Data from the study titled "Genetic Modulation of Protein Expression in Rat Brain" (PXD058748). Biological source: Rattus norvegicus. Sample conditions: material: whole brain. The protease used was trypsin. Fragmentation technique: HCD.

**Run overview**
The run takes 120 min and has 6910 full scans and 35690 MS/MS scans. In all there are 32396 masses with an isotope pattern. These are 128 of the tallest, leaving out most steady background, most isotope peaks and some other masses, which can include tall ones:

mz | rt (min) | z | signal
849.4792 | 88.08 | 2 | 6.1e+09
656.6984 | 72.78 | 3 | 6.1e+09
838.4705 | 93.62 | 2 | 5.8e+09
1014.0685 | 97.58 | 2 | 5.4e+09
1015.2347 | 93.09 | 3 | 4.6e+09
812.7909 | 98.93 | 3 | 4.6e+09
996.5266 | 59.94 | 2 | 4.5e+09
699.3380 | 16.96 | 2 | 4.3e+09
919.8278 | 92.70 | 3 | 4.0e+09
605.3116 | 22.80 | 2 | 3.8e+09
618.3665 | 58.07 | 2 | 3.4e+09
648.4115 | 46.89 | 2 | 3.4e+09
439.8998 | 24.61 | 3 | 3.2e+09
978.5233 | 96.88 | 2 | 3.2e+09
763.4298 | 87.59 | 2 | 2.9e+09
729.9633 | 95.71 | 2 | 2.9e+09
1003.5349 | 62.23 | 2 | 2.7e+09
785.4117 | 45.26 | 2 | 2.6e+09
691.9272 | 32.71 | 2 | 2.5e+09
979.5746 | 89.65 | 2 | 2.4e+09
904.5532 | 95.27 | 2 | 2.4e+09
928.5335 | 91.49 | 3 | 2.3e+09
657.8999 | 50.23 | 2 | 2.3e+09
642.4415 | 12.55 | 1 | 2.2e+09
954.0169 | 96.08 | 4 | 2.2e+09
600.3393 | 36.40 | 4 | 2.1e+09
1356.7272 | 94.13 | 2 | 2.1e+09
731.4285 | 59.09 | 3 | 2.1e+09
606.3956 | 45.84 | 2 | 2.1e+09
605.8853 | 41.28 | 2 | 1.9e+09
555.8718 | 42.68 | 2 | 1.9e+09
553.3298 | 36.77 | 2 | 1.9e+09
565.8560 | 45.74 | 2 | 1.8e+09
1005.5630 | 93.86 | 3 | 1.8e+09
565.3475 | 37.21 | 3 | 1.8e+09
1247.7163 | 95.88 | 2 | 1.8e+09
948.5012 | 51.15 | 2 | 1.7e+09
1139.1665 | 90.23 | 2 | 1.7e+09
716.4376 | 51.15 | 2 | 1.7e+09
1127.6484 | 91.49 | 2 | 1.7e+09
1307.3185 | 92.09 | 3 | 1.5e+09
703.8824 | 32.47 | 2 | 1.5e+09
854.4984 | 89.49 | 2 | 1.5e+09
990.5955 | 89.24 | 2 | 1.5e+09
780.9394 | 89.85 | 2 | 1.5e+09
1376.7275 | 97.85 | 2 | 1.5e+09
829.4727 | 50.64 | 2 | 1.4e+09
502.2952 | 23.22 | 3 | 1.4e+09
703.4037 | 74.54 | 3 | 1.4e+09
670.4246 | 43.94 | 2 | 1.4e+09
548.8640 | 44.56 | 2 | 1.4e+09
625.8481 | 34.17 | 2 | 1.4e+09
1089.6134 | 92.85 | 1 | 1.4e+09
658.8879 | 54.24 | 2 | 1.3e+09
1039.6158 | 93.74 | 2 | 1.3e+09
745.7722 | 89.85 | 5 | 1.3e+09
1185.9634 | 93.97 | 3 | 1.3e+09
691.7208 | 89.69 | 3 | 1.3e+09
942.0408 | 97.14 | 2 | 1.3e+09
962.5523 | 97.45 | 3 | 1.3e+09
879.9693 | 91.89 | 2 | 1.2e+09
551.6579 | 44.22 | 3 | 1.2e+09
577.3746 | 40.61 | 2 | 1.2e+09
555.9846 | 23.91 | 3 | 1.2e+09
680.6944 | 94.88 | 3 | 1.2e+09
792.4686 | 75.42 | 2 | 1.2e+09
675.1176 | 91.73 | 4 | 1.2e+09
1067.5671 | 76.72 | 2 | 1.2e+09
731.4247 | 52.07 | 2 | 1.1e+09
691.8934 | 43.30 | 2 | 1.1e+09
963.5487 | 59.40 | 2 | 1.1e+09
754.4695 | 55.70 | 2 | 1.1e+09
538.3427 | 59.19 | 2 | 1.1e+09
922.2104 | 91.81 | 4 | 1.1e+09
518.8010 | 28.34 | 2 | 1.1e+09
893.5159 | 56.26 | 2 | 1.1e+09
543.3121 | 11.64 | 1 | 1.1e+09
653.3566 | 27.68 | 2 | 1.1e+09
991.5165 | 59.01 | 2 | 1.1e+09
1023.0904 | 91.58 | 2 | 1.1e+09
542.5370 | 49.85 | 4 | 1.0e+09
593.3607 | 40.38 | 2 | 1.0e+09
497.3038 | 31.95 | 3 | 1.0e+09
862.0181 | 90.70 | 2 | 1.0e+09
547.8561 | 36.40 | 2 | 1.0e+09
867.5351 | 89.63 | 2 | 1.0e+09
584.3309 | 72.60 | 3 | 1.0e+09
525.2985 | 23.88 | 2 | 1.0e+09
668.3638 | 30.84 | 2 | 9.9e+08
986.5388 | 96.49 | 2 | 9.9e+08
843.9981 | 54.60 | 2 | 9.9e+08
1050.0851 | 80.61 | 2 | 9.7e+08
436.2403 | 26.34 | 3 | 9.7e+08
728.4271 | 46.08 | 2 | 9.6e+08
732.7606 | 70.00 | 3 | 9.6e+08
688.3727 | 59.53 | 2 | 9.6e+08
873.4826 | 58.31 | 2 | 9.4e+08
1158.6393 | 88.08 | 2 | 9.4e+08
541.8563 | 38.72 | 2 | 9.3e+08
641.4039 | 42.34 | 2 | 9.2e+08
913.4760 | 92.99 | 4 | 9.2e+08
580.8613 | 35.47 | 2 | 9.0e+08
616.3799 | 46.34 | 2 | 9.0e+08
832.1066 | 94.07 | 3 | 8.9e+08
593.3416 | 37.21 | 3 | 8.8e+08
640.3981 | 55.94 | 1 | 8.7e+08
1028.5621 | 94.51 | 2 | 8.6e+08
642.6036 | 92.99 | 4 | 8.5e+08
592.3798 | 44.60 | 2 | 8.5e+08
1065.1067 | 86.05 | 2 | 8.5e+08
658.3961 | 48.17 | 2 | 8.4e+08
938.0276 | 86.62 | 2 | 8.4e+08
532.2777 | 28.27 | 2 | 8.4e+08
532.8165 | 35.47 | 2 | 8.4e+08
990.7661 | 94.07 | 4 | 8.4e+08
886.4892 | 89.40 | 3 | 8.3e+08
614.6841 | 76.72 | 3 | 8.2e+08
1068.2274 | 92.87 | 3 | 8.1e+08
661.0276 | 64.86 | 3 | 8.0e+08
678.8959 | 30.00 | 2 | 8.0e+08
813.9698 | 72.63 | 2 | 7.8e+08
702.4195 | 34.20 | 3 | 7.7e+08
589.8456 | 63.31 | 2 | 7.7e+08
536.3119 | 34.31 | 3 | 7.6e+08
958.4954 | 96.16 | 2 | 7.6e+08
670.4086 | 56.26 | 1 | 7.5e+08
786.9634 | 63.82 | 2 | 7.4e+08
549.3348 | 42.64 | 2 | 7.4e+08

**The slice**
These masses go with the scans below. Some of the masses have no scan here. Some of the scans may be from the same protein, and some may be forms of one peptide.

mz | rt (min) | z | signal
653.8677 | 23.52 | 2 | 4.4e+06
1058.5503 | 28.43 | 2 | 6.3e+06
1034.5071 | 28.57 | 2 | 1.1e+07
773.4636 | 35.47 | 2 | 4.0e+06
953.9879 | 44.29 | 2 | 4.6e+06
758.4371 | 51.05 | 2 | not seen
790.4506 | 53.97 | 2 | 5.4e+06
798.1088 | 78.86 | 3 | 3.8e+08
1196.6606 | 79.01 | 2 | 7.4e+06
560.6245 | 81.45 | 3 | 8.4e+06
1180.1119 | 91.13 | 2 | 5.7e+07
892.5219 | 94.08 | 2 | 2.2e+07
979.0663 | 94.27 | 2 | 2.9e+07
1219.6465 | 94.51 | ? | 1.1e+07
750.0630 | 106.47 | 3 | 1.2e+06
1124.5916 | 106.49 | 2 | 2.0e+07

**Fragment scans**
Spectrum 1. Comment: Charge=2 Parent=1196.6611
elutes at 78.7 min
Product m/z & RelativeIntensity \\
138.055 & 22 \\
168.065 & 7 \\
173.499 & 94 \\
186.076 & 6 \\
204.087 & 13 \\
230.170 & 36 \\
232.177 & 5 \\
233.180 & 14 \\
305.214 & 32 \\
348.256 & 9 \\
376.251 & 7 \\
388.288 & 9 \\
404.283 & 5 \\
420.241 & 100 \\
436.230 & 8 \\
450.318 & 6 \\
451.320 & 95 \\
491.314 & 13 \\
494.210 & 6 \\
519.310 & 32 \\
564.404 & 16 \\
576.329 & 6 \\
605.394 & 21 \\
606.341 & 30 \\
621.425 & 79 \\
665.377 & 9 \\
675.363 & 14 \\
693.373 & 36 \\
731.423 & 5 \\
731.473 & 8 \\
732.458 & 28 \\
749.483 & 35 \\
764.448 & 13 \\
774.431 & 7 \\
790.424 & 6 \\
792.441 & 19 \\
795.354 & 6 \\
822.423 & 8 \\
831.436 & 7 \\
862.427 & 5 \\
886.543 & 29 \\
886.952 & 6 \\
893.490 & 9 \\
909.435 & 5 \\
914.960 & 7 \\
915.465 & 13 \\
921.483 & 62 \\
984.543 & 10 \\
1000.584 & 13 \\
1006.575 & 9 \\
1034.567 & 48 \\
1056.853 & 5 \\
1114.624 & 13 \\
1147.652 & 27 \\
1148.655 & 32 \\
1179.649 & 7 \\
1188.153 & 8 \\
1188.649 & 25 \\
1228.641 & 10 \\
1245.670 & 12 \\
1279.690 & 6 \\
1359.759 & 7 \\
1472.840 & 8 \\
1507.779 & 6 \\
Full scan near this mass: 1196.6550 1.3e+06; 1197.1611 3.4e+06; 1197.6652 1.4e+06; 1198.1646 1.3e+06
Interpreted peaks: 451.32 [y1 +K[TMTpro]], 564.40 [y2 +I], 621.43 [y3 +G], 749.48 [y4 +Q], 886.54 [y5 +H], 1000.58 [y6 +N], 1114.62 [y7 +N], 1245.67 [y8 +M], 420.24 [b1 +[TMTpro]-D], 519.31 [b2 +V], 606.34 [b3 +S], 693.37 [b4 +S], 792.44 [b5 +V], 921.48 [b6 +E], 1034.57 [b7 +L], 1147.65 [b8 +L], 822.42 [b12^2], 914.96 [b14^2 +QG], 731.47 [y4-18], 732.46 [y4-17], 1228.64 [y8-17], 675.36 [b4-18], 774.43 [b5-18], 491.31 [a2], 665.38 [a4], 764.45 [a5], 893.49 [a6], 1006.58 [a7], 1188.15 [precursor-17^2], 436.23 [internal HQGI], 494.21 [internal NNHQ], 305.21 [tag ion], 915.47 [b14^2 M+1], 1148.66 [b8 M+1]
First choice: [TMTpro]-DVSSVELLMNNHQGIK[TMTpro]
ID confidence: 0.99

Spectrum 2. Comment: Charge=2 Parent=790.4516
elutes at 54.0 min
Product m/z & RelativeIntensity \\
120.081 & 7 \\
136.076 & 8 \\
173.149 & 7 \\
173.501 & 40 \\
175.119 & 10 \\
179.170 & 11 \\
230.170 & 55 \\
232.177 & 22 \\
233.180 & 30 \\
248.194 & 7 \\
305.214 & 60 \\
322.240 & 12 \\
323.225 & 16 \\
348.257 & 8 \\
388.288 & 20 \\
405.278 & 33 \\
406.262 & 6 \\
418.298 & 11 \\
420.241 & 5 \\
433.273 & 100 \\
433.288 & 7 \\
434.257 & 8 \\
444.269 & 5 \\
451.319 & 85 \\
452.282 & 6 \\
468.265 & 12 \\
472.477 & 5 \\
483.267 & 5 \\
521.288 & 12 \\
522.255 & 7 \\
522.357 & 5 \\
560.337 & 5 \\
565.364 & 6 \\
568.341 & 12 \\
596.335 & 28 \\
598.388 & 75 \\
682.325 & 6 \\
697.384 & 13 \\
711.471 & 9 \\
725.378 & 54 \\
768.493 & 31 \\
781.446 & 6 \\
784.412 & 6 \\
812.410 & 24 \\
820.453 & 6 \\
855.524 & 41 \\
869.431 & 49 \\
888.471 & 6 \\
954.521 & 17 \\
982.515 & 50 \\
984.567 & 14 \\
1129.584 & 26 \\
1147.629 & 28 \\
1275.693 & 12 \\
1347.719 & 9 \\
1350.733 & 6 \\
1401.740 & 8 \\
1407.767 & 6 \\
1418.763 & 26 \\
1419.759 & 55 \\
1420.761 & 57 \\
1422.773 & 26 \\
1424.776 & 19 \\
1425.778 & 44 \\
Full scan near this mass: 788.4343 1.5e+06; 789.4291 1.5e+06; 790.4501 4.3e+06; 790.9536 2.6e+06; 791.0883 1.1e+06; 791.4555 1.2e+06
Interpreted peaks: 451.32 [y1 +K[TMTpro]], 598.39 [y2 +F], 711.47 [y3 +I], 768.49 [y4 +G], 855.52 [y5 +S], 984.57 [y6 +E], 1147.63 [y7 +Y], 433.27 [b1 +[TMTpro]-Q], 596.34 [b2 +Y], 725.38 [b3 +E], 812.41 [b4 +S], 869.43 [b5 +G], 982.52 [b6 +I], 1129.58 [b7 +F], 405.28 [a1], 568.34 [a2], 697.38 [a3], 784.41 [a4], 954.52 [a6], 781.45 [precursor-18^2], 120.08 [imm(F)], 136.08 [imm(Y)], 305.21 [tag ion]
First choice: [TMTpro]-QYESGIFK[TMTpro]
ID confidence: 0.99

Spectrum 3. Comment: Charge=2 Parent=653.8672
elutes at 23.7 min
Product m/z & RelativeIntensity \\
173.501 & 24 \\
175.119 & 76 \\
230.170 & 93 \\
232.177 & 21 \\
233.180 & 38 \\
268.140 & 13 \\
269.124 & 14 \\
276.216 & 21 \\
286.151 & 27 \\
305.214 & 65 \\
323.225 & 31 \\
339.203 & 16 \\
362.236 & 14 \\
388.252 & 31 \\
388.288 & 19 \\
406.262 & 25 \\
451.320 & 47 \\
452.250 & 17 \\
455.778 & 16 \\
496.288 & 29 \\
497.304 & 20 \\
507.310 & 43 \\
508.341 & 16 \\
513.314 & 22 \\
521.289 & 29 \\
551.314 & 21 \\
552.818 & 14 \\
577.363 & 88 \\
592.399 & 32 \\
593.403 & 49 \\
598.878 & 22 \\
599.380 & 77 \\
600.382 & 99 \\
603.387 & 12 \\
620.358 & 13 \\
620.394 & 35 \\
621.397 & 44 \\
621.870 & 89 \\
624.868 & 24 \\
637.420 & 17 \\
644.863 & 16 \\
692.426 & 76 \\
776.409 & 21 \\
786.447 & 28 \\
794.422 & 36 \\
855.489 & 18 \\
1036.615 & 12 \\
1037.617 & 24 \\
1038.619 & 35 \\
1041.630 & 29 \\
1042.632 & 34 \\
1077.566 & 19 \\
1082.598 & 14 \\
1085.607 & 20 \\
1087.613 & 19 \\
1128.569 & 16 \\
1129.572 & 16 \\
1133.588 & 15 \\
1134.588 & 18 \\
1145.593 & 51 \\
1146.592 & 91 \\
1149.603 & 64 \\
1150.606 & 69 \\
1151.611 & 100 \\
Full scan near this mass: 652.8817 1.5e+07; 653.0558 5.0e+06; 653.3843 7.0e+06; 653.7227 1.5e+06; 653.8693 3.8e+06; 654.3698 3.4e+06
Interpreted peaks: 175.12 [y1 +R], 513.31 [y4 +PIQ], 786.45 [y7 +VSS], 521.29 [b2 +[TMTpro]-SE], 620.36 [b3 +V], 794.42 [b5 +SS], 286.15 [y2-17], 496.29 [y4-17], 776.41 [b5-18], 644.86 [precursor-18^2], 305.21 [tag ion]
First choice: [TMTpro]-SEVSSPIQR
ID confidence: 0.90

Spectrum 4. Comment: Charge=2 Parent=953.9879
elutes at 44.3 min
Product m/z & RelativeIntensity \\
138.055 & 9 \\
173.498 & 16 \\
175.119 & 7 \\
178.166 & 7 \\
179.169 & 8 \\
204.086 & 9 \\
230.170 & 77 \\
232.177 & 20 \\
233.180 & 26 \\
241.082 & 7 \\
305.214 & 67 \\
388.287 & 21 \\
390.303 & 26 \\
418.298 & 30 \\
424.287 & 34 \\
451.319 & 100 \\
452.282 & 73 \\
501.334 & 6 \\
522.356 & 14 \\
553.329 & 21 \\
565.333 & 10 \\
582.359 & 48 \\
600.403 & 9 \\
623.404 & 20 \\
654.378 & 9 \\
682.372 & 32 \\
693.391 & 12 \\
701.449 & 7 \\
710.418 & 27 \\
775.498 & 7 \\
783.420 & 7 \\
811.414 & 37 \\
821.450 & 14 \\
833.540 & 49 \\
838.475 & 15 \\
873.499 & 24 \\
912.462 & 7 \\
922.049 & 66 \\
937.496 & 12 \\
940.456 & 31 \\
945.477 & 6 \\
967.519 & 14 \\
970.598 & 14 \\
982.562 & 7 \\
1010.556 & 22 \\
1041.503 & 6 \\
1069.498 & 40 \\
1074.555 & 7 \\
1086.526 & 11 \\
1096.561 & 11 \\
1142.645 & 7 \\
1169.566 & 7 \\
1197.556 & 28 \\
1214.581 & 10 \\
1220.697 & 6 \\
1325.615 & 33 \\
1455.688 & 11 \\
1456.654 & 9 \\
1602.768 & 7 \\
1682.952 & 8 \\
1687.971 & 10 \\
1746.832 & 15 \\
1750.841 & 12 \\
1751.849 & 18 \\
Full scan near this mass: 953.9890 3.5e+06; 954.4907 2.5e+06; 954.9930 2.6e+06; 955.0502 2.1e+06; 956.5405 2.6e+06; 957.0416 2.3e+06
Interpreted peaks: 451.32 [y1 +K[TMTpro]], 582.36 [y2 +M], 710.42 [y3 +Q], 838.48 [y4 +Q], 967.52 [y5 +E], 1096.56 [y6 +E], 1455.69 [y9 +TEE], 452.28 [b1 +[TMTpro]-F], 553.33 [b2 +T], 682.37 [b3 +E], 811.41 [b4 +E], 940.46 [b5 +E], 1069.50 [b6 +E], 1197.56 [b7 +Q], 1325.62 [b8 +Q], 1456.65 [b9 +M], 565.33 [y2-17], 693.39 [y3-17], 821.45 [y4-17], 424.29 [a1], 654.38 [a3], 783.42 [a4], 912.46 [a5], 1041.50 [a6], 1169.57 [a7], 945.48 [precursor-17^2], 305.21 [tag ion]
First choice: [TMTpro]-FTEEEEQQMK[TMTpro]
ID confidence: 0.99

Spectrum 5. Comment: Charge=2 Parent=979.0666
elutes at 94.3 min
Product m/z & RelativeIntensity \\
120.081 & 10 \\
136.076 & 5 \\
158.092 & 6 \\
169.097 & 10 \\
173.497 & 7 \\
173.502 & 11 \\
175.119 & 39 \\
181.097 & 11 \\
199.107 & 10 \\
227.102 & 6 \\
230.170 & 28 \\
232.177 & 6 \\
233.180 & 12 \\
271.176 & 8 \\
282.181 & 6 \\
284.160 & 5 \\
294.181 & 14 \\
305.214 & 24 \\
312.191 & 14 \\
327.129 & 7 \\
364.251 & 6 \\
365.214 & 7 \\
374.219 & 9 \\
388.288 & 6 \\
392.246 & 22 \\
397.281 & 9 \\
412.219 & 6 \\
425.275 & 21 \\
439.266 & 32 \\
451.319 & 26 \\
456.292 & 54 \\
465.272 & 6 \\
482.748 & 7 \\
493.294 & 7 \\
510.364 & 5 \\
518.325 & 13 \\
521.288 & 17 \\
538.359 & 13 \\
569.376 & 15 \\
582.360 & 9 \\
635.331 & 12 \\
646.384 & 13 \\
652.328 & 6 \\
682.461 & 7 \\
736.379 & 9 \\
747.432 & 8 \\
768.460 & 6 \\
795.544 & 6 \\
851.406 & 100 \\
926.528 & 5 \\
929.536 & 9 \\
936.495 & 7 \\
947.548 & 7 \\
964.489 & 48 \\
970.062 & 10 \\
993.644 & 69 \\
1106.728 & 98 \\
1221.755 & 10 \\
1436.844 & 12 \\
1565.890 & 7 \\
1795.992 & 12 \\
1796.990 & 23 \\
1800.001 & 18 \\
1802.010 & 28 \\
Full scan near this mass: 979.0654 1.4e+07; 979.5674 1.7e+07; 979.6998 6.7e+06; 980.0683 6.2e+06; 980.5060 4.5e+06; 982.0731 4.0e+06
Interpreted peaks: 175.12 [y1 +R], 456.29 [y4 +PAI], 569.38 [y5 +I], 682.46 [y6 +L], 795.54 [y7 +L], 993.64 [y9 +PT], 1106.73 [y10 +I], 1221.76 [y11 +D], 1436.84 [y13 +NT], 1565.89 [y14 +E], 392.25 [b1 +[TMTpro]-S], 521.29 [b2 +E], 635.33 [b3 +N], 736.38 [b4 +T], 851.41 [b5 +D], 964.49 [b6 +I], 158.09 [y1-17], 271.18 [y2-17], 439.27 [y4-17], 364.25 [a1], 493.29 [a2], 936.50 [a6], 970.06 [precursor-18^2], 169.10 [internal PA], 181.10 [internal PT-18], 199.11 [internal PT], 282.18 [internal IPA], 294.18 [internal IPT-18], 312.19 [internal IPT], 425.28 [internal IPTL], 538.36 [internal PTLLI], 305.21 [tag ion]
First choice: [TMTpro]-SENTDIPTLLIPAIR
ID confidence: 0.99

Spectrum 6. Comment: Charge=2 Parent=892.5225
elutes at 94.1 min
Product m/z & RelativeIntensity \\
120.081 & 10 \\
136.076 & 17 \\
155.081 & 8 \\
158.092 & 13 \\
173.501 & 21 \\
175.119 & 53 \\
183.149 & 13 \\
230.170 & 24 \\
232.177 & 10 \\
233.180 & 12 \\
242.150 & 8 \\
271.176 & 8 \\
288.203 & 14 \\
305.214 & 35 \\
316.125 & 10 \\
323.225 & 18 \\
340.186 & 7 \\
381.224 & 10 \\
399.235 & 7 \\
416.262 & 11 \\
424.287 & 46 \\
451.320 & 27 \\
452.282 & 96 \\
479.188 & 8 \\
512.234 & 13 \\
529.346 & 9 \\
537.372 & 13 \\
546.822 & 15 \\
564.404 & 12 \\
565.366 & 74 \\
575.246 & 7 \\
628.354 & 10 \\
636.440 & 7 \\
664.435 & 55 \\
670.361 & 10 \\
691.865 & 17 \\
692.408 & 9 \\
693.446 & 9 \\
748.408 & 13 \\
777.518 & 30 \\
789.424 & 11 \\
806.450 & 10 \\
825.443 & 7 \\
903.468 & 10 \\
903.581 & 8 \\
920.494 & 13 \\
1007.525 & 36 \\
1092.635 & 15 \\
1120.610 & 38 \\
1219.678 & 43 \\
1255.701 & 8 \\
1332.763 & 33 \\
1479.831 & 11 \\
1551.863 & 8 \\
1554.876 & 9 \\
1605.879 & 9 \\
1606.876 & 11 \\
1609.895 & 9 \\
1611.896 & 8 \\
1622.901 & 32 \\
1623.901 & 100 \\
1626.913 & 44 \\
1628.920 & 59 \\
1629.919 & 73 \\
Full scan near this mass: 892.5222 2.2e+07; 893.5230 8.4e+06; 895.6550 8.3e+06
Interpreted peaks: 175.12 [y1 +R], 288.20 [y2 +I], 416.26 [y3 +Q], 529.35 [y4 +L], 692.41 [y5 +Y], 806.45 [y6 +N], 920.49 [y7 +N], 1007.53 [y8 +S], 1120.61 [y9 +L], 1219.68 [y10 +V], 1332.76 [y11 +I], 452.28 [b1 +[TMTpro]-F], 565.37 [b2 +I], 664.44 [b3 +V], 777.52 [b4 +L], 1092.64 [b7 +SNN], 1255.70 [b8 +Y], 158.09 [y1-17], 271.18 [y2-17], 399.24 [y3-17], 789.42 [y6-17], 903.47 [y7-17], 424.29 [a1], 537.37 [a2], 636.44 [a3], 242.15 [internal LQ], 316.13 [internal SNN], 479.19 [internal SNNY], 120.08 [imm(F)], 136.08 [imm(Y)], 305.21 [tag ion]
First choice: [TMTpro]-FIVLSNNYLQIR
ID confidence: 0.99

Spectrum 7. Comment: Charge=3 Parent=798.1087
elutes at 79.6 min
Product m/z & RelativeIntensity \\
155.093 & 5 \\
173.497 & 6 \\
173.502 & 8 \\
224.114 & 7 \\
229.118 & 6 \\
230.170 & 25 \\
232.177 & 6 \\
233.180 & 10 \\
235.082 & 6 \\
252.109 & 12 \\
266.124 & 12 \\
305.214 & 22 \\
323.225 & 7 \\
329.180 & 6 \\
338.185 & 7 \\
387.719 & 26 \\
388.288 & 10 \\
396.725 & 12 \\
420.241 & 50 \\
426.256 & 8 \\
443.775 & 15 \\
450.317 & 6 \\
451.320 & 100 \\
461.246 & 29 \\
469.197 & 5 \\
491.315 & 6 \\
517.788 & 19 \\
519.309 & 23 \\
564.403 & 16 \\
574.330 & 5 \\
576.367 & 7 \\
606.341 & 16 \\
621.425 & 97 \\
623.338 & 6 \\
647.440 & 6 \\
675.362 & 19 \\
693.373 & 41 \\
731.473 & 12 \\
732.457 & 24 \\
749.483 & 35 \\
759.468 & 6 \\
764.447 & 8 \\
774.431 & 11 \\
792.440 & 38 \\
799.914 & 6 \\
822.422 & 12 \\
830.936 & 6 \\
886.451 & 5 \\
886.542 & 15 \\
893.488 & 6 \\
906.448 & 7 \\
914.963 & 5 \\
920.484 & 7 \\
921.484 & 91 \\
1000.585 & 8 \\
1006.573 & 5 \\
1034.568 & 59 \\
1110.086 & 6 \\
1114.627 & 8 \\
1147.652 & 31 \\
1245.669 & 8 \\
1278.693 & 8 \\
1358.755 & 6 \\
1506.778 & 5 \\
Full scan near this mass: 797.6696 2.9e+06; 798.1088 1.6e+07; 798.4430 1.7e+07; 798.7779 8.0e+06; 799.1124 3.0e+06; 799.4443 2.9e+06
The same neutral mass as scan 1, in a different charge state. Recurring here: scan 1's y1, y2, y3, y4, y5, y6, y7 and y8.
Interpreted peaks: 451.32 [y1 +K[TMTpro]], 564.40 [y2 +I], 621.43 [y3 +G], 749.48 [y4 +Q], 886.54 [y5 +H], 443.78 [y5^2], 1000.59 [y6 +N], 1114.63 [y7 +N], 1245.67 [y8 +M], 623.34 [y8^2], 1358.76 [y9 +L], 420.24 [b1 +[TMTpro]-D], 519.31 [b2 +V], 606.34 [b3 +S], 693.37 [b4 +S], 792.44 [b5 +V], 921.48 [b6 +E], 1034.57 [b7 +L], 1147.65 [b8 +L], 1278.69 [b9 +M], 1506.78 [b11 +NN], 822.42 [b12^2 +H], 886.45 [b13^2 +Q], 914.96 [b14^2 +G], 731.47 [y4-18], 732.46 [y4-17], 675.36 [b4-18], 774.43 [b5-18], 906.45 [b14-17^2], 491.32 [a2], 764.45 [a5], 893.49 [a6], 1006.57 [a7], 224.11 [internal NH-28], 229.12 [internal VE], 252.11 [internal NH], 266.12 [internal HQ], 305.21 [tag ion]
First choice: [TMTpro]-DVSSVELLMNNHQGIK[TMTpro]
ID confidence: 0.99

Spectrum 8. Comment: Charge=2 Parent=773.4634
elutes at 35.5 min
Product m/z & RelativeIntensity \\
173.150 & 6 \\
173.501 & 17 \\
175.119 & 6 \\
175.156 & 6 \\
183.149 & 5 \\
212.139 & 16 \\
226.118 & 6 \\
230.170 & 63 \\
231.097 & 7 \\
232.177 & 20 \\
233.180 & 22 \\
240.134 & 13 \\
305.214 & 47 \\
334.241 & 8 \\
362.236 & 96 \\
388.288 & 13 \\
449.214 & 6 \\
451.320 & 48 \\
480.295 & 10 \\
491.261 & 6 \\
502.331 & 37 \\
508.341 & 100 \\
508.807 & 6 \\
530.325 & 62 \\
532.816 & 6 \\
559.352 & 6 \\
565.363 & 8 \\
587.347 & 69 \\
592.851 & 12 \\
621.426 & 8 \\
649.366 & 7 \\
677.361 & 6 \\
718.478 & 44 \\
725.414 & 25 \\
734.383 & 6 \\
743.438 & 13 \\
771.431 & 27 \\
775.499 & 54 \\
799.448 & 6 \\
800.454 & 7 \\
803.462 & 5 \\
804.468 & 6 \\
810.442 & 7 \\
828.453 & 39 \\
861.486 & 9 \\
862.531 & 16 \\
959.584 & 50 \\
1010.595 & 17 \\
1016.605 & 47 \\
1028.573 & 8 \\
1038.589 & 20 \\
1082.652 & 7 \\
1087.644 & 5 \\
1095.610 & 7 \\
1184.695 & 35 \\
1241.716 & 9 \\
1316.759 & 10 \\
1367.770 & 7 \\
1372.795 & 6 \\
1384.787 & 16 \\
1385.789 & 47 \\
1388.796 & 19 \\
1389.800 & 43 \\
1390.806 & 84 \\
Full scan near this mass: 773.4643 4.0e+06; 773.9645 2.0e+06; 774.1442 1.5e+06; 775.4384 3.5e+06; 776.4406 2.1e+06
Interpreted peaks: 451.32 [y1 +K[TMTpro]], 508.34 [y2 +G], 621.43 [y3 +I], 718.48 [y4 +P], 775.50 [y5 +G], 862.53 [y6 +S], 959.58 [y7 +P], 480.30 [y7^2], 1016.61 [y8 +G], 508.81 [y8^2], 1087.64 [y9 +A], 1184.70 [y10 +P], 592.85 [y10^2], 362.24 [b1 +[TMTpro]-G], 530.33 [b3 +PA], 587.35 [b4 +G], 771.43 [b6 +PS], 828.45 [b7 +G], 1038.59 [b9 +PI], 1095.61 [b10 +G], 810.44 [b7-18], 334.24 [a1], 502.33 [a3], 559.35 [a4], 743.44 [a6], 800.45 [a7], 1010.60 [a9], 226.12 [internal PAG], 305.21 [tag ion]
First choice: [TMTpro]-GPAGPSGPIGK[TMTpro]
ID confidence: 0.99

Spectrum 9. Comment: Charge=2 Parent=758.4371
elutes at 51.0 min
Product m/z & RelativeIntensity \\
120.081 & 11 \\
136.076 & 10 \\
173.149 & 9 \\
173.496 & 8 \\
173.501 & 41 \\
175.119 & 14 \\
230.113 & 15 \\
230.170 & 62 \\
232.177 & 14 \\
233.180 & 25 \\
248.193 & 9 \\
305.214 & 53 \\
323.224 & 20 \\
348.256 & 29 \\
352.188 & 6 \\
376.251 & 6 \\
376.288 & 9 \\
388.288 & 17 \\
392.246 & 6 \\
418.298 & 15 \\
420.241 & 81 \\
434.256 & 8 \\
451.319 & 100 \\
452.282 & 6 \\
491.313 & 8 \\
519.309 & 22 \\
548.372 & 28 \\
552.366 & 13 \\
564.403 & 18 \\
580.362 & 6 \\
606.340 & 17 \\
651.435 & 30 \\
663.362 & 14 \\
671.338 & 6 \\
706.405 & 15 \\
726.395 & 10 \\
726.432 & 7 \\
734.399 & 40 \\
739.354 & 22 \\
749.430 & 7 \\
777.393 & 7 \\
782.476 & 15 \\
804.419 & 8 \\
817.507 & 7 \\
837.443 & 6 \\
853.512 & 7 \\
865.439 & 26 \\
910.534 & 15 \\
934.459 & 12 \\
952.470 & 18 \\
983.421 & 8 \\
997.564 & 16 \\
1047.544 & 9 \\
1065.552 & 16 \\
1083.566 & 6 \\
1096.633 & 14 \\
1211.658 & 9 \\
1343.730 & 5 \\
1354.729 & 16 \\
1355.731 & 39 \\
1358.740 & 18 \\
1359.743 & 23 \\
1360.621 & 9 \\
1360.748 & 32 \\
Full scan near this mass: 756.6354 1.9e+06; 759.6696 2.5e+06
Interpreted peaks: 451.32 [y1 +K[TMTpro]], 564.40 [y2 +L], 651.44 [y3 +S], 782.48 [y4 +M], 853.51 [y5 +A], 910.53 [y6 +G], 997.56 [y7 +S], 1096.63 [y8 +V], 420.24 [b1 +[TMTpro]-D], 519.31 [b2 +V], 606.34 [b3 +S], 663.36 [b4 +G], 734.40 [b5 +A], 865.44 [b6 +M], 952.47 [b7 +S], 1065.55 [b8 +L], 934.46 [b7-18], 1047.54 [b8-18], 392.25 [a1], 491.31 [a2], 706.41 [a5], 837.44 [a6], 749.43 [precursor-18^2], 305.21 [tag ion]
First choice: [TMTpro]-DVSGAMSLK[TMTpro]
ID confidence: 0.99

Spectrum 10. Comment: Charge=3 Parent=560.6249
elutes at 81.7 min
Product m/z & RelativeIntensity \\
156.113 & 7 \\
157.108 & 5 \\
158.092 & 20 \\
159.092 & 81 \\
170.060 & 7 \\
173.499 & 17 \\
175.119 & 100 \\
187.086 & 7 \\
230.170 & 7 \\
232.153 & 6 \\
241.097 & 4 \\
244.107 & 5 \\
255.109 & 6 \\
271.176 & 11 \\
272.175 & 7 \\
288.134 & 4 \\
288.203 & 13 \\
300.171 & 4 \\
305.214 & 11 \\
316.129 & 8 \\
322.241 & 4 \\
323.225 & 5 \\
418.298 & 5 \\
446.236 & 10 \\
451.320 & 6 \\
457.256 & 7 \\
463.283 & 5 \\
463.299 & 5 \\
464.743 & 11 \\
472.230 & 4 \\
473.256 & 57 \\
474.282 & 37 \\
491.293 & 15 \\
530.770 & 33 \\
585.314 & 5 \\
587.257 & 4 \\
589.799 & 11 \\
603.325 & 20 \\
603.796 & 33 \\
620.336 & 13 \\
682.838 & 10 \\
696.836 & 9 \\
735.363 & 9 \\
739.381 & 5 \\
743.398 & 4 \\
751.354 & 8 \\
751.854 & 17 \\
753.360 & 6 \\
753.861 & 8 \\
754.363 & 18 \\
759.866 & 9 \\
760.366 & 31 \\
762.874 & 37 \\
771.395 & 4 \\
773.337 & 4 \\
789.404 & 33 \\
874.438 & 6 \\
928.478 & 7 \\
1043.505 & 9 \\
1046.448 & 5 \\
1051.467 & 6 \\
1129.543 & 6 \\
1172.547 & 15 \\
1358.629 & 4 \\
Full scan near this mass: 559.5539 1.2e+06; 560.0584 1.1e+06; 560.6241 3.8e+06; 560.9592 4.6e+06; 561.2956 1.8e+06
Interpreted peaks: 175.12 [y1 +R], 288.20 [y2 +L], 474.28 [y3 +W], 603.33 [y4 +E], 789.40 [y5 +W], 473.26 [y6^2 +R], 530.77 [y7^2 +D], 491.29 [b1 +[TMTpro]-W], 620.34 [b2 +E], 735.36 [b3 +D], 446.24 [b4^2 +R], 603.80 [b6^2 +WE], 696.84 [b7^2 +W], 157.11 [y1-18], 158.09 [y1-17], 271.18 [y2-17], 457.26 [y3-17], 585.31 [y4-18], 771.40 [y5-18], 928.48 [y6-17], 464.74 [y6-17^2], 1043.51 [y7-17], 1172.55 [y8-17], 874.44 [b4-17], 463.30 [a1], 272.18 [internal WL-28], 288.13 [internal WE-28], 300.17 [internal WL], 316.13 [internal WE], 472.23 [internal RWE], 587.26 [internal EDRW], 159.09 [imm(W)], 305.21 [tag ion]
First choice: [TMTpro]-WEDRWEWLR
ID confidence: 0.99

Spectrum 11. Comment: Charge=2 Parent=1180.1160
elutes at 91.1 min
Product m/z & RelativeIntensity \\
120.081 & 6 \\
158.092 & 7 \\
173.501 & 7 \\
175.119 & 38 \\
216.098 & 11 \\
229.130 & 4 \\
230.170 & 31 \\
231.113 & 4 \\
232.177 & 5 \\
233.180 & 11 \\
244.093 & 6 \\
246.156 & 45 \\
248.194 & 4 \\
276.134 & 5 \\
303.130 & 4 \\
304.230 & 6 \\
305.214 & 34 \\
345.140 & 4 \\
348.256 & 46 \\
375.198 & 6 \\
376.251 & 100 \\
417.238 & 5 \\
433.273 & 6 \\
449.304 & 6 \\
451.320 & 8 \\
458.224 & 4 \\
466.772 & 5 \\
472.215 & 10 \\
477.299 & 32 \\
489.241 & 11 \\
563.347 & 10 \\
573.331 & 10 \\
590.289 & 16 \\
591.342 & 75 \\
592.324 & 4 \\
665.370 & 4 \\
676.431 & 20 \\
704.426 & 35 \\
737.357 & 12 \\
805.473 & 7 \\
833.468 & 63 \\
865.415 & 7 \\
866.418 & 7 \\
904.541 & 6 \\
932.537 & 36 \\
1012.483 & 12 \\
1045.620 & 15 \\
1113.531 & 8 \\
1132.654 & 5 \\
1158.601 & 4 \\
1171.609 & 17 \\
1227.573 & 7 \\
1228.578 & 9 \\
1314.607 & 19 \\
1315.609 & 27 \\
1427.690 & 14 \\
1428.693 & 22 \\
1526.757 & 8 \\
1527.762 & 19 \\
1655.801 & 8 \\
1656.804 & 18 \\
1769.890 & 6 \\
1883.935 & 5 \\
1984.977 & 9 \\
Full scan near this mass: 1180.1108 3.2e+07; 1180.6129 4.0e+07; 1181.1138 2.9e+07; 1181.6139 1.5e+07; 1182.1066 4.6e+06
Interpreted peaks: 175.12 [y1 +R], 246.16 [y2 +A], 375.20 [y3 +E], 489.24 [y4 +N], 590.29 [y5 +T], 737.36 [y6 +F], 865.42 [y7 +Q], 1012.48 [y8 +F], 1113.53 [y9 +T], 1227.57 [y10 +N], 1314.61 [y11 +S], 1427.69 [y12 +L], 1526.76 [y13 +V], 1655.80 [y14 +E], 376.25 [b1 +[TMTpro]-A], 477.30 [b2 +T], 591.34 [b3 +N], 704.43 [b4 +I], 833.47 [b5 +E], 932.54 [b6 +V], 1045.62 [b7 +L], 1132.65 [b8 +S], 158.09 [y1-17], 229.13 [y2-17], 472.22 [y4-17], 573.33 [b3-18], 348.26 [a1], 449.30 [a2], 563.35 [a3], 676.43 [a4], 805.47 [a5], 904.54 [a6], 1171.61 [precursor-17^2], 216.10 [internal TN], 244.09 [internal NE], 276.13 [internal FQ], 303.13 [internal SNT], 345.14 [internal TNE], 458.22 [internal TNIE], 120.08 [imm(F)], 305.21 [tag ion], 866.42 [y7 M+1], 1228.58 [y10 M+1], 1315.61 [y11 M+1], 1428.69 [y12 M+1]
First choice: [TMTpro]-ATNIEVLSNTFQFTNEAR
ID confidence: 0.99

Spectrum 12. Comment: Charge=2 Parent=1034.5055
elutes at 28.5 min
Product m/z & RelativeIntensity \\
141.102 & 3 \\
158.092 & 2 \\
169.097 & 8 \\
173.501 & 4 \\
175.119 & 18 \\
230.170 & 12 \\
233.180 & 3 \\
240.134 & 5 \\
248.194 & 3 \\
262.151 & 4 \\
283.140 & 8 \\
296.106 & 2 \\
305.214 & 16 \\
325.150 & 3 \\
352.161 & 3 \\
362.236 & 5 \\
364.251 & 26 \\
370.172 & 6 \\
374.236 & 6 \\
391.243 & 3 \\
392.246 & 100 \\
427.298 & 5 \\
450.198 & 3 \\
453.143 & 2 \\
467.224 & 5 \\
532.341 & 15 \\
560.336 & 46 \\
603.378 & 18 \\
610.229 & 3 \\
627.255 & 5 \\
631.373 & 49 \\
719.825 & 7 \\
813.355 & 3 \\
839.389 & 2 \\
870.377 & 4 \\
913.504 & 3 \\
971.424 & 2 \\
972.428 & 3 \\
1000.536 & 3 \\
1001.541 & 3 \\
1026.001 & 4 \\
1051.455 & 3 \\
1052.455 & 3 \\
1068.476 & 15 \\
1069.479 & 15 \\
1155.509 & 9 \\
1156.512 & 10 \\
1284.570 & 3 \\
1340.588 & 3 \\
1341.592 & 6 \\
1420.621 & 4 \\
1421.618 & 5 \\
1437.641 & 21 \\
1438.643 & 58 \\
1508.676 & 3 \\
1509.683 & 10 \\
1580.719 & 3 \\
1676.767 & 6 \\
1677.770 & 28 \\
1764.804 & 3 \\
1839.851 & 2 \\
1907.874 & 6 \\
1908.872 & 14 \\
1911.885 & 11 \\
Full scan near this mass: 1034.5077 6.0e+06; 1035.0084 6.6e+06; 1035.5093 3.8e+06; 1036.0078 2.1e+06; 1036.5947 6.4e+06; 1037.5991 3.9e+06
Interpreted peaks: 175.12 [y1 +R], 467.22 [y3 +YE], 627.26 [y4 +C[Carbamidomethyl]], 813.36 [y6 +SV], 870.38 [y7 +G], 971.42 [y8 +T], 1068.48 [y9 +P], 1155.51 [y10 +S], 1340.59 [y12 +GQ], 1437.64 [y13 +P], 1508.68 [y14 +A], 1676.77 [y16 +PA], 392.25 [b1 +[TMTpro]-S], 560.34 [b3 +PA], 631.37 [b4 +A], 913.50 [b7 +PGQ], 1000.54 [b8 +S], 158.09 [y1-17], 450.20 [y3-17], 610.23 [y4-17], 1051.46 [y9-17], 1420.62 [y13-17], 364.25 [a1], 532.34 [a3], 603.38 [a4], 1026.00 [precursor-17^2], 141.10 [internal PA-28], 169.10 [internal PA], 240.13 [internal PAA], 283.14 [internal PGQ], 370.17 [internal PGQS], 453.14 [internal C[Carbamidomethyl]YE], 305.21 [tag ion], 972.43 [y8 M+1], 1001.54 [b8 M+1], 1052.46 [y9-17 M+1], 1069.48 [y9 M+1], 1156.51 [y10 M+1], 1421.62 [y13-17 M+1]
First choice: [TMTpro]-SPAAPGQSPTGSVC[Carbamidomethyl]YER
ID confidence: 0.99

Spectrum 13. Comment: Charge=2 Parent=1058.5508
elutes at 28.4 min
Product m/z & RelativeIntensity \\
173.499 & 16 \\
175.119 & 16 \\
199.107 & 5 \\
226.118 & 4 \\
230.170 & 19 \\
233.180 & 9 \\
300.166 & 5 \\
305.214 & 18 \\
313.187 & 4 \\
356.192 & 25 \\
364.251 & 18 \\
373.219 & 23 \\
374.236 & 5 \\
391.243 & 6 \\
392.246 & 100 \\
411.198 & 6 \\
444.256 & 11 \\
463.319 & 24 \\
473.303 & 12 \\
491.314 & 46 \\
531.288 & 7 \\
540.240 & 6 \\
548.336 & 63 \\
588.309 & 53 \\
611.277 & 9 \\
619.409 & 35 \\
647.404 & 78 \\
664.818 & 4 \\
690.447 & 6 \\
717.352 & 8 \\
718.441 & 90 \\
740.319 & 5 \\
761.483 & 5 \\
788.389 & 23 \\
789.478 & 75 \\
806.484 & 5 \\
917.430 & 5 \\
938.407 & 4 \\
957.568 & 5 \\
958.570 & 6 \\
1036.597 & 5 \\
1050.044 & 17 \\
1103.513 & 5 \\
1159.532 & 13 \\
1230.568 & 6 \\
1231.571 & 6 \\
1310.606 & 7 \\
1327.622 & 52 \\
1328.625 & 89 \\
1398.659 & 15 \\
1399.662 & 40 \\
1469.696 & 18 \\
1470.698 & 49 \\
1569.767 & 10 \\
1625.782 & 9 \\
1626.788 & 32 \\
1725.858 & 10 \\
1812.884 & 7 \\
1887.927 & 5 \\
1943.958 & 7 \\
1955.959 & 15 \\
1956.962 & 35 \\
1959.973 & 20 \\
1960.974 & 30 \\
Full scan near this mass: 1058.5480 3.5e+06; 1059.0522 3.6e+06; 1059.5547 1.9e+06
Interpreted peaks: 175.12 [y1 +R], 373.22 [y3 +PT], 444.26 [y4 +A], 531.29 [y5 +S], 588.31 [y6 +G], 717.35 [y7 +E], 788.39 [y8 +A], 917.43 [y9 +E], 1159.53 [y12 +GGQ], 1230.57 [y13 +A], 1327.62 [y14 +P], 1398.66 [y15 +A], 1469.70 [y16 +A], 1625.78 [y18 +GV], 392.25 [b1 +[TMTpro]-S], 491.31 [b2 +V], 548.34 [b3 +G], 647.40 [b4 +V], 718.44 [b5 +A], 789.48 [b6 +A], 957.57 [b8 +PA], 356.19 [y3-17], 1310.61 [y14-17], 473.30 [b2-18], 1725.86 [b17-18], 364.25 [a1], 463.32 [a2], 619.41 [a4], 690.45 [a5], 761.48 [a6], 1050.04 [precursor-17^2], 199.11 [internal PT], 226.12 [internal PAG], 411.20 [internal PAGGQ], 540.24 [internal PAGGQE], 305.21 [tag ion], 958.57 [b8 M+1], 1231.57 [y13 M+1]
First choice: [TMTpro]-SVGVAAPAGGQEAEGSAPTR
ID confidence: 0.99

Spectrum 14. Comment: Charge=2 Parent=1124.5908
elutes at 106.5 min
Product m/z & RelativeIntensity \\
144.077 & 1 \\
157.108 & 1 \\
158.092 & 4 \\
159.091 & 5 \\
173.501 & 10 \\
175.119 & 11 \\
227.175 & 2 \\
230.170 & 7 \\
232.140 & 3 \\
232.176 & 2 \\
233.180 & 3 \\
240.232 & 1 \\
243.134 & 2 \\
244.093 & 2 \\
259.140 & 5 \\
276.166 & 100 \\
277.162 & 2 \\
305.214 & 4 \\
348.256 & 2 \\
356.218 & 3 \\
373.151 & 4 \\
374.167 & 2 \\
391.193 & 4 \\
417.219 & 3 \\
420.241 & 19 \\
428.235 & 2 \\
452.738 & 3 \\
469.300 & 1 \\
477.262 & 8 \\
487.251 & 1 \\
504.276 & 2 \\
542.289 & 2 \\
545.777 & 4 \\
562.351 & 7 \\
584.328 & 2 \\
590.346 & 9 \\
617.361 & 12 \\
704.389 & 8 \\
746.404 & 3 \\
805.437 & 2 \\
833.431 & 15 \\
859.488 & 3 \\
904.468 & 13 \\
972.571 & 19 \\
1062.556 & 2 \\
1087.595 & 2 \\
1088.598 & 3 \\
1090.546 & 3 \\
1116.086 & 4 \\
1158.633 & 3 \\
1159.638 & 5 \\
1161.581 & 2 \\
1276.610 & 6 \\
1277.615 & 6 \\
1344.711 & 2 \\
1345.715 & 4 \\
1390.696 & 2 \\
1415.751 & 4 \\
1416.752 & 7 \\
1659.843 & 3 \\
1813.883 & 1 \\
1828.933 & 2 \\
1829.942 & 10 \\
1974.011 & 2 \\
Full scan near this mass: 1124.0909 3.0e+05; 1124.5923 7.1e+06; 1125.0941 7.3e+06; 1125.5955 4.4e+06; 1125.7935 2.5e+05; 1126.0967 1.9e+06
Interpreted peaks: 175.12 [y1 +R], 276.17 [y2 +T], 391.19 [y3 +D], 504.28 [y4 +I], 617.36 [y5 +L], 746.40 [y6 +E], 859.49 [y7 +L], 972.57 [y8 +L], 1087.60 [y9 +D], 1158.63 [y10 +A], 1344.71 [y11 +W], 1415.75 [y12 +A], 1828.93 [y16], 420.24 [b1 +[TMTpro]-D], 477.26 [b2 +G], 590.35 [b3 +L], 704.39 [b4 +N], 833.43 [b5 +E], 904.47 [b6 +A], 1090.55 [b7 +W], 1161.58 [b8 +A], 1276.61 [b9 +D], 157.11 [y1-18], 158.09 [y1-17], 259.14 [y2-17], 374.17 [y3-17], 487.25 [y4-17], 562.35 [a3], 805.44 [a5], 1062.56 [a7], 1116.09 [precursor-17^2], 227.18 [internal LL], 243.13 [internal LE], 244.09 [internal NE], 356.22 [internal LLE], 373.15 [internal WAD], 469.30 [internal LLEL], 159.09 [imm(W)], 305.21 [tag ion], 1277.62 [b9 M+1]
First choice: [TMTpro]-DGLNEAWADLLELIDTR
ID confidence: 0.99

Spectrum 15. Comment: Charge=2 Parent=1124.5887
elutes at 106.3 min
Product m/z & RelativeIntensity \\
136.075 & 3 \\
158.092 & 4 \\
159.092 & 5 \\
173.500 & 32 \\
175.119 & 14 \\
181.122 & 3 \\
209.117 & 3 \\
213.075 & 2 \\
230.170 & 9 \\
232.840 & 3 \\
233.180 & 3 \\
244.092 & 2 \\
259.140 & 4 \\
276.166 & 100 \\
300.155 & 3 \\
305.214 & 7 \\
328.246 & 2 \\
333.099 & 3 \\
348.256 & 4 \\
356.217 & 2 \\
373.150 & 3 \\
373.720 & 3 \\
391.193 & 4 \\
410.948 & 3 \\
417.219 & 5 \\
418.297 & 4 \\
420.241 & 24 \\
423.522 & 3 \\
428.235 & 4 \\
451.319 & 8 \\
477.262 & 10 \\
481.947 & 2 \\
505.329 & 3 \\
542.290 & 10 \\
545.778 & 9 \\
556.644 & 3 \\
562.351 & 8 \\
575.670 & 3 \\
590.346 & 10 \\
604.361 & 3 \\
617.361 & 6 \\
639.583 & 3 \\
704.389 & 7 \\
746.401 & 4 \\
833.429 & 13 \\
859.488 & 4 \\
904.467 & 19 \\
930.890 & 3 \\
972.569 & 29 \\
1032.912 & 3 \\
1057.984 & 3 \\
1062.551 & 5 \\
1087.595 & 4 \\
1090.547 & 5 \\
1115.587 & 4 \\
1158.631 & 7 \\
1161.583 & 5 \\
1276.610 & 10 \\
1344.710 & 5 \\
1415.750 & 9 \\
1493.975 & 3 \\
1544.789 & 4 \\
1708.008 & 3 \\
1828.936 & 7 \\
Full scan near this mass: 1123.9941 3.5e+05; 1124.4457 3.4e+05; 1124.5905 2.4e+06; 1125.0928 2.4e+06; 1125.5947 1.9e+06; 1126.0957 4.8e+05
Same precursor as scan 14 and at about the same time. The peaks in common include scan 14's y6, y7, y8, y9, y10, y11, y12 and y16.
Interpreted peaks: 175.12 [y1 +R], 276.17 [y2 +T], 391.19 [y3 +D], 617.36 [y5 +LI], 746.40 [y6 +E], 859.49 [y7 +L], 972.57 [y8 +L], 1087.60 [y9 +D], 1158.63 [y10 +A], 1344.71 [y11 +W], 1415.75 [y12 +A], 1544.79 [y13 +E], 1828.94 [y16 +GLN], 420.24 [b1 +[TMTpro]-D], 477.26 [b2 +G], 590.35 [b3 +L], 704.39 [b4 +N], 833.43 [b5 +E], 904.47 [b6 +A], 1090.55 [b7 +W], 1161.58 [b8 +A], 1276.61 [b9 +D], 158.09 [y1-17], 259.14 [y2-17], 562.35 [a3], 1062.55 [a7], 1115.59 [precursor-18^2], 244.09 [internal NE], 300.16 [internal ADL], 356.22 [internal LLE], 373.15 [internal WAD], 159.09 [imm(W)], 305.21 [tag ion]
First choice: [TMTpro]-DGLNEAWADLLELIDTR
ID confidence: 0.99

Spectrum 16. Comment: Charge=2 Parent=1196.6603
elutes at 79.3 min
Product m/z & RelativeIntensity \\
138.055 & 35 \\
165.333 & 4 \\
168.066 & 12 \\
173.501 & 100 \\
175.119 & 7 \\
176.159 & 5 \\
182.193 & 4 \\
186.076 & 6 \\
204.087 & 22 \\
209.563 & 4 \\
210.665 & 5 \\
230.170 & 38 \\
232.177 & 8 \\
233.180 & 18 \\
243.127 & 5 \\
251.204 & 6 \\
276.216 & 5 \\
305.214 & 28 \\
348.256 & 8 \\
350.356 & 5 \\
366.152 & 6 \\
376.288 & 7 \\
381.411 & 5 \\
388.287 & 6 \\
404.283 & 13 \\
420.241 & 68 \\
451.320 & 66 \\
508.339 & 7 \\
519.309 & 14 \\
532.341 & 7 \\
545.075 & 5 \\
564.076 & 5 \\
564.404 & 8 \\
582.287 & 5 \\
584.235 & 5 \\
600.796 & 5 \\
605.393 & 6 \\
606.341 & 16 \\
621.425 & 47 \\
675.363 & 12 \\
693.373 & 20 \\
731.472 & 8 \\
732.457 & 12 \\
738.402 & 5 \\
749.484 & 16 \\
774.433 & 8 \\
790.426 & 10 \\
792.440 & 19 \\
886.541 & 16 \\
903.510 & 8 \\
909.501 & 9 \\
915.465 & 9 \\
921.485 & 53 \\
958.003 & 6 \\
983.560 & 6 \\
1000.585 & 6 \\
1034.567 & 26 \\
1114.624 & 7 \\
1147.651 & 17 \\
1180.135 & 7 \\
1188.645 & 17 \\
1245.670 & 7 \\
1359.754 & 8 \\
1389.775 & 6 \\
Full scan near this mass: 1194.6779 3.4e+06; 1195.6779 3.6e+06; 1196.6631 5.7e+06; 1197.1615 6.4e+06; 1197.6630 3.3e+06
The same precursor as scan 1. Recurring here: scan 1's y1, y2, y3, y4, y5, y6, y7 and y8.
Interpreted peaks: 451.32 [y1 +K[TMTpro]], 564.40 [y2 +I], 621.43 [y3 +G], 749.48 [y4 +Q], 886.54 [y5 +H], 1000.59 [y6 +N], 1114.62 [y7 +N], 1245.67 [y8 +M], 420.24 [b1 +[TMTpro]-D], 519.31 [b2 +V], 606.34 [b3 +S], 693.37 [b4 +S], 792.44 [b5 +V], 921.49 [b6 +E], 1034.57 [b7 +L], 1147.65 [b8 +L], 731.47 [y4-18], 732.46 [y4-17], 983.56 [y6-17], 675.36 [b4-18], 774.43 [b5-18], 366.15 [internal NNH], 305.21 [tag ion]
First choice: [TMTpro]-DVSSVELLMNNHQGIK[TMTpro]
ID confidence: 0.99

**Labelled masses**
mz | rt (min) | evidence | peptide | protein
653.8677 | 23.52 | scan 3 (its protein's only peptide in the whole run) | [TMTpro]-SEVSSPIQR | Plekha5 (rests on one peptide)
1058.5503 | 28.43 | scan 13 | [TMTpro]-SVGVAAPAGGQEAEGSAPTR | Matk
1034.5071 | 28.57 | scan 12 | [TMTpro]-SPAAPGQSPTGSVC[Carbamidomethyl]YER | Csde1
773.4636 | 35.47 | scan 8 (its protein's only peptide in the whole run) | [TMTpro]-GPAGPSGPIGK[TMTpro] | Col1a2 (rests on one peptide)
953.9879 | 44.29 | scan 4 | [TMTpro]-FTEEEEQQMK[TMTpro] | Prodh
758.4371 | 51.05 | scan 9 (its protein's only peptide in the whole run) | [TMTpro]-DVSGAMSLK[TMTpro] | Gjc3 (rests on one peptide)
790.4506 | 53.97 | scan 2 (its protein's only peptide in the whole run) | [TMTpro]-QYESGIFK[TMTpro] | Umps (rests on one peptide)
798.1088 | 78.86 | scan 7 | [TMTpro]-DVSSVELLMNNHQGIK[TMTpro] | Sptbn1
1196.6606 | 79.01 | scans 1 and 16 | [TMTpro]-DVSSVELLMNNHQGIK[TMTpro] | Sptbn1
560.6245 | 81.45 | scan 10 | [TMTpro]-WEDRWEWLR | Sptbn1
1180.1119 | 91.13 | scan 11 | [TMTpro]-ATNIEVLSNTFQFTNEAR | Csde1
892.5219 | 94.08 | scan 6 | [TMTpro]-FIVLSNNYLQIR | Ncam1
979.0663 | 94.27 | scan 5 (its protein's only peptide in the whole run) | [TMTpro]-SENTDIPTLLIPAIR | Hspg2 (rests on one peptide)
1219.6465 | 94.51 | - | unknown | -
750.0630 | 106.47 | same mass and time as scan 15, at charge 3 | [TMTpro]-DGLNEAWADLLELIDTR | Sptbn1
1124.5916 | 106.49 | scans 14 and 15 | [TMTpro]-DGLNEAWADLLELIDTR | Sptbn1

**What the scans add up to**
- Scans 1, 7, 10, 14, 15 and 16: 3 peptides of Spectrin beta chain (Sptbn1, A6JQC5). These scans cover residues 1781-1797, 1942-1957 and 2006-2014 of its 2363 residues.
- Scans 11 and 12: 2 peptides of Cold shock domain-containing protein E1 (Csde1, P18395). These scans cover residues 116-132 and 331-348 of its 798 residues.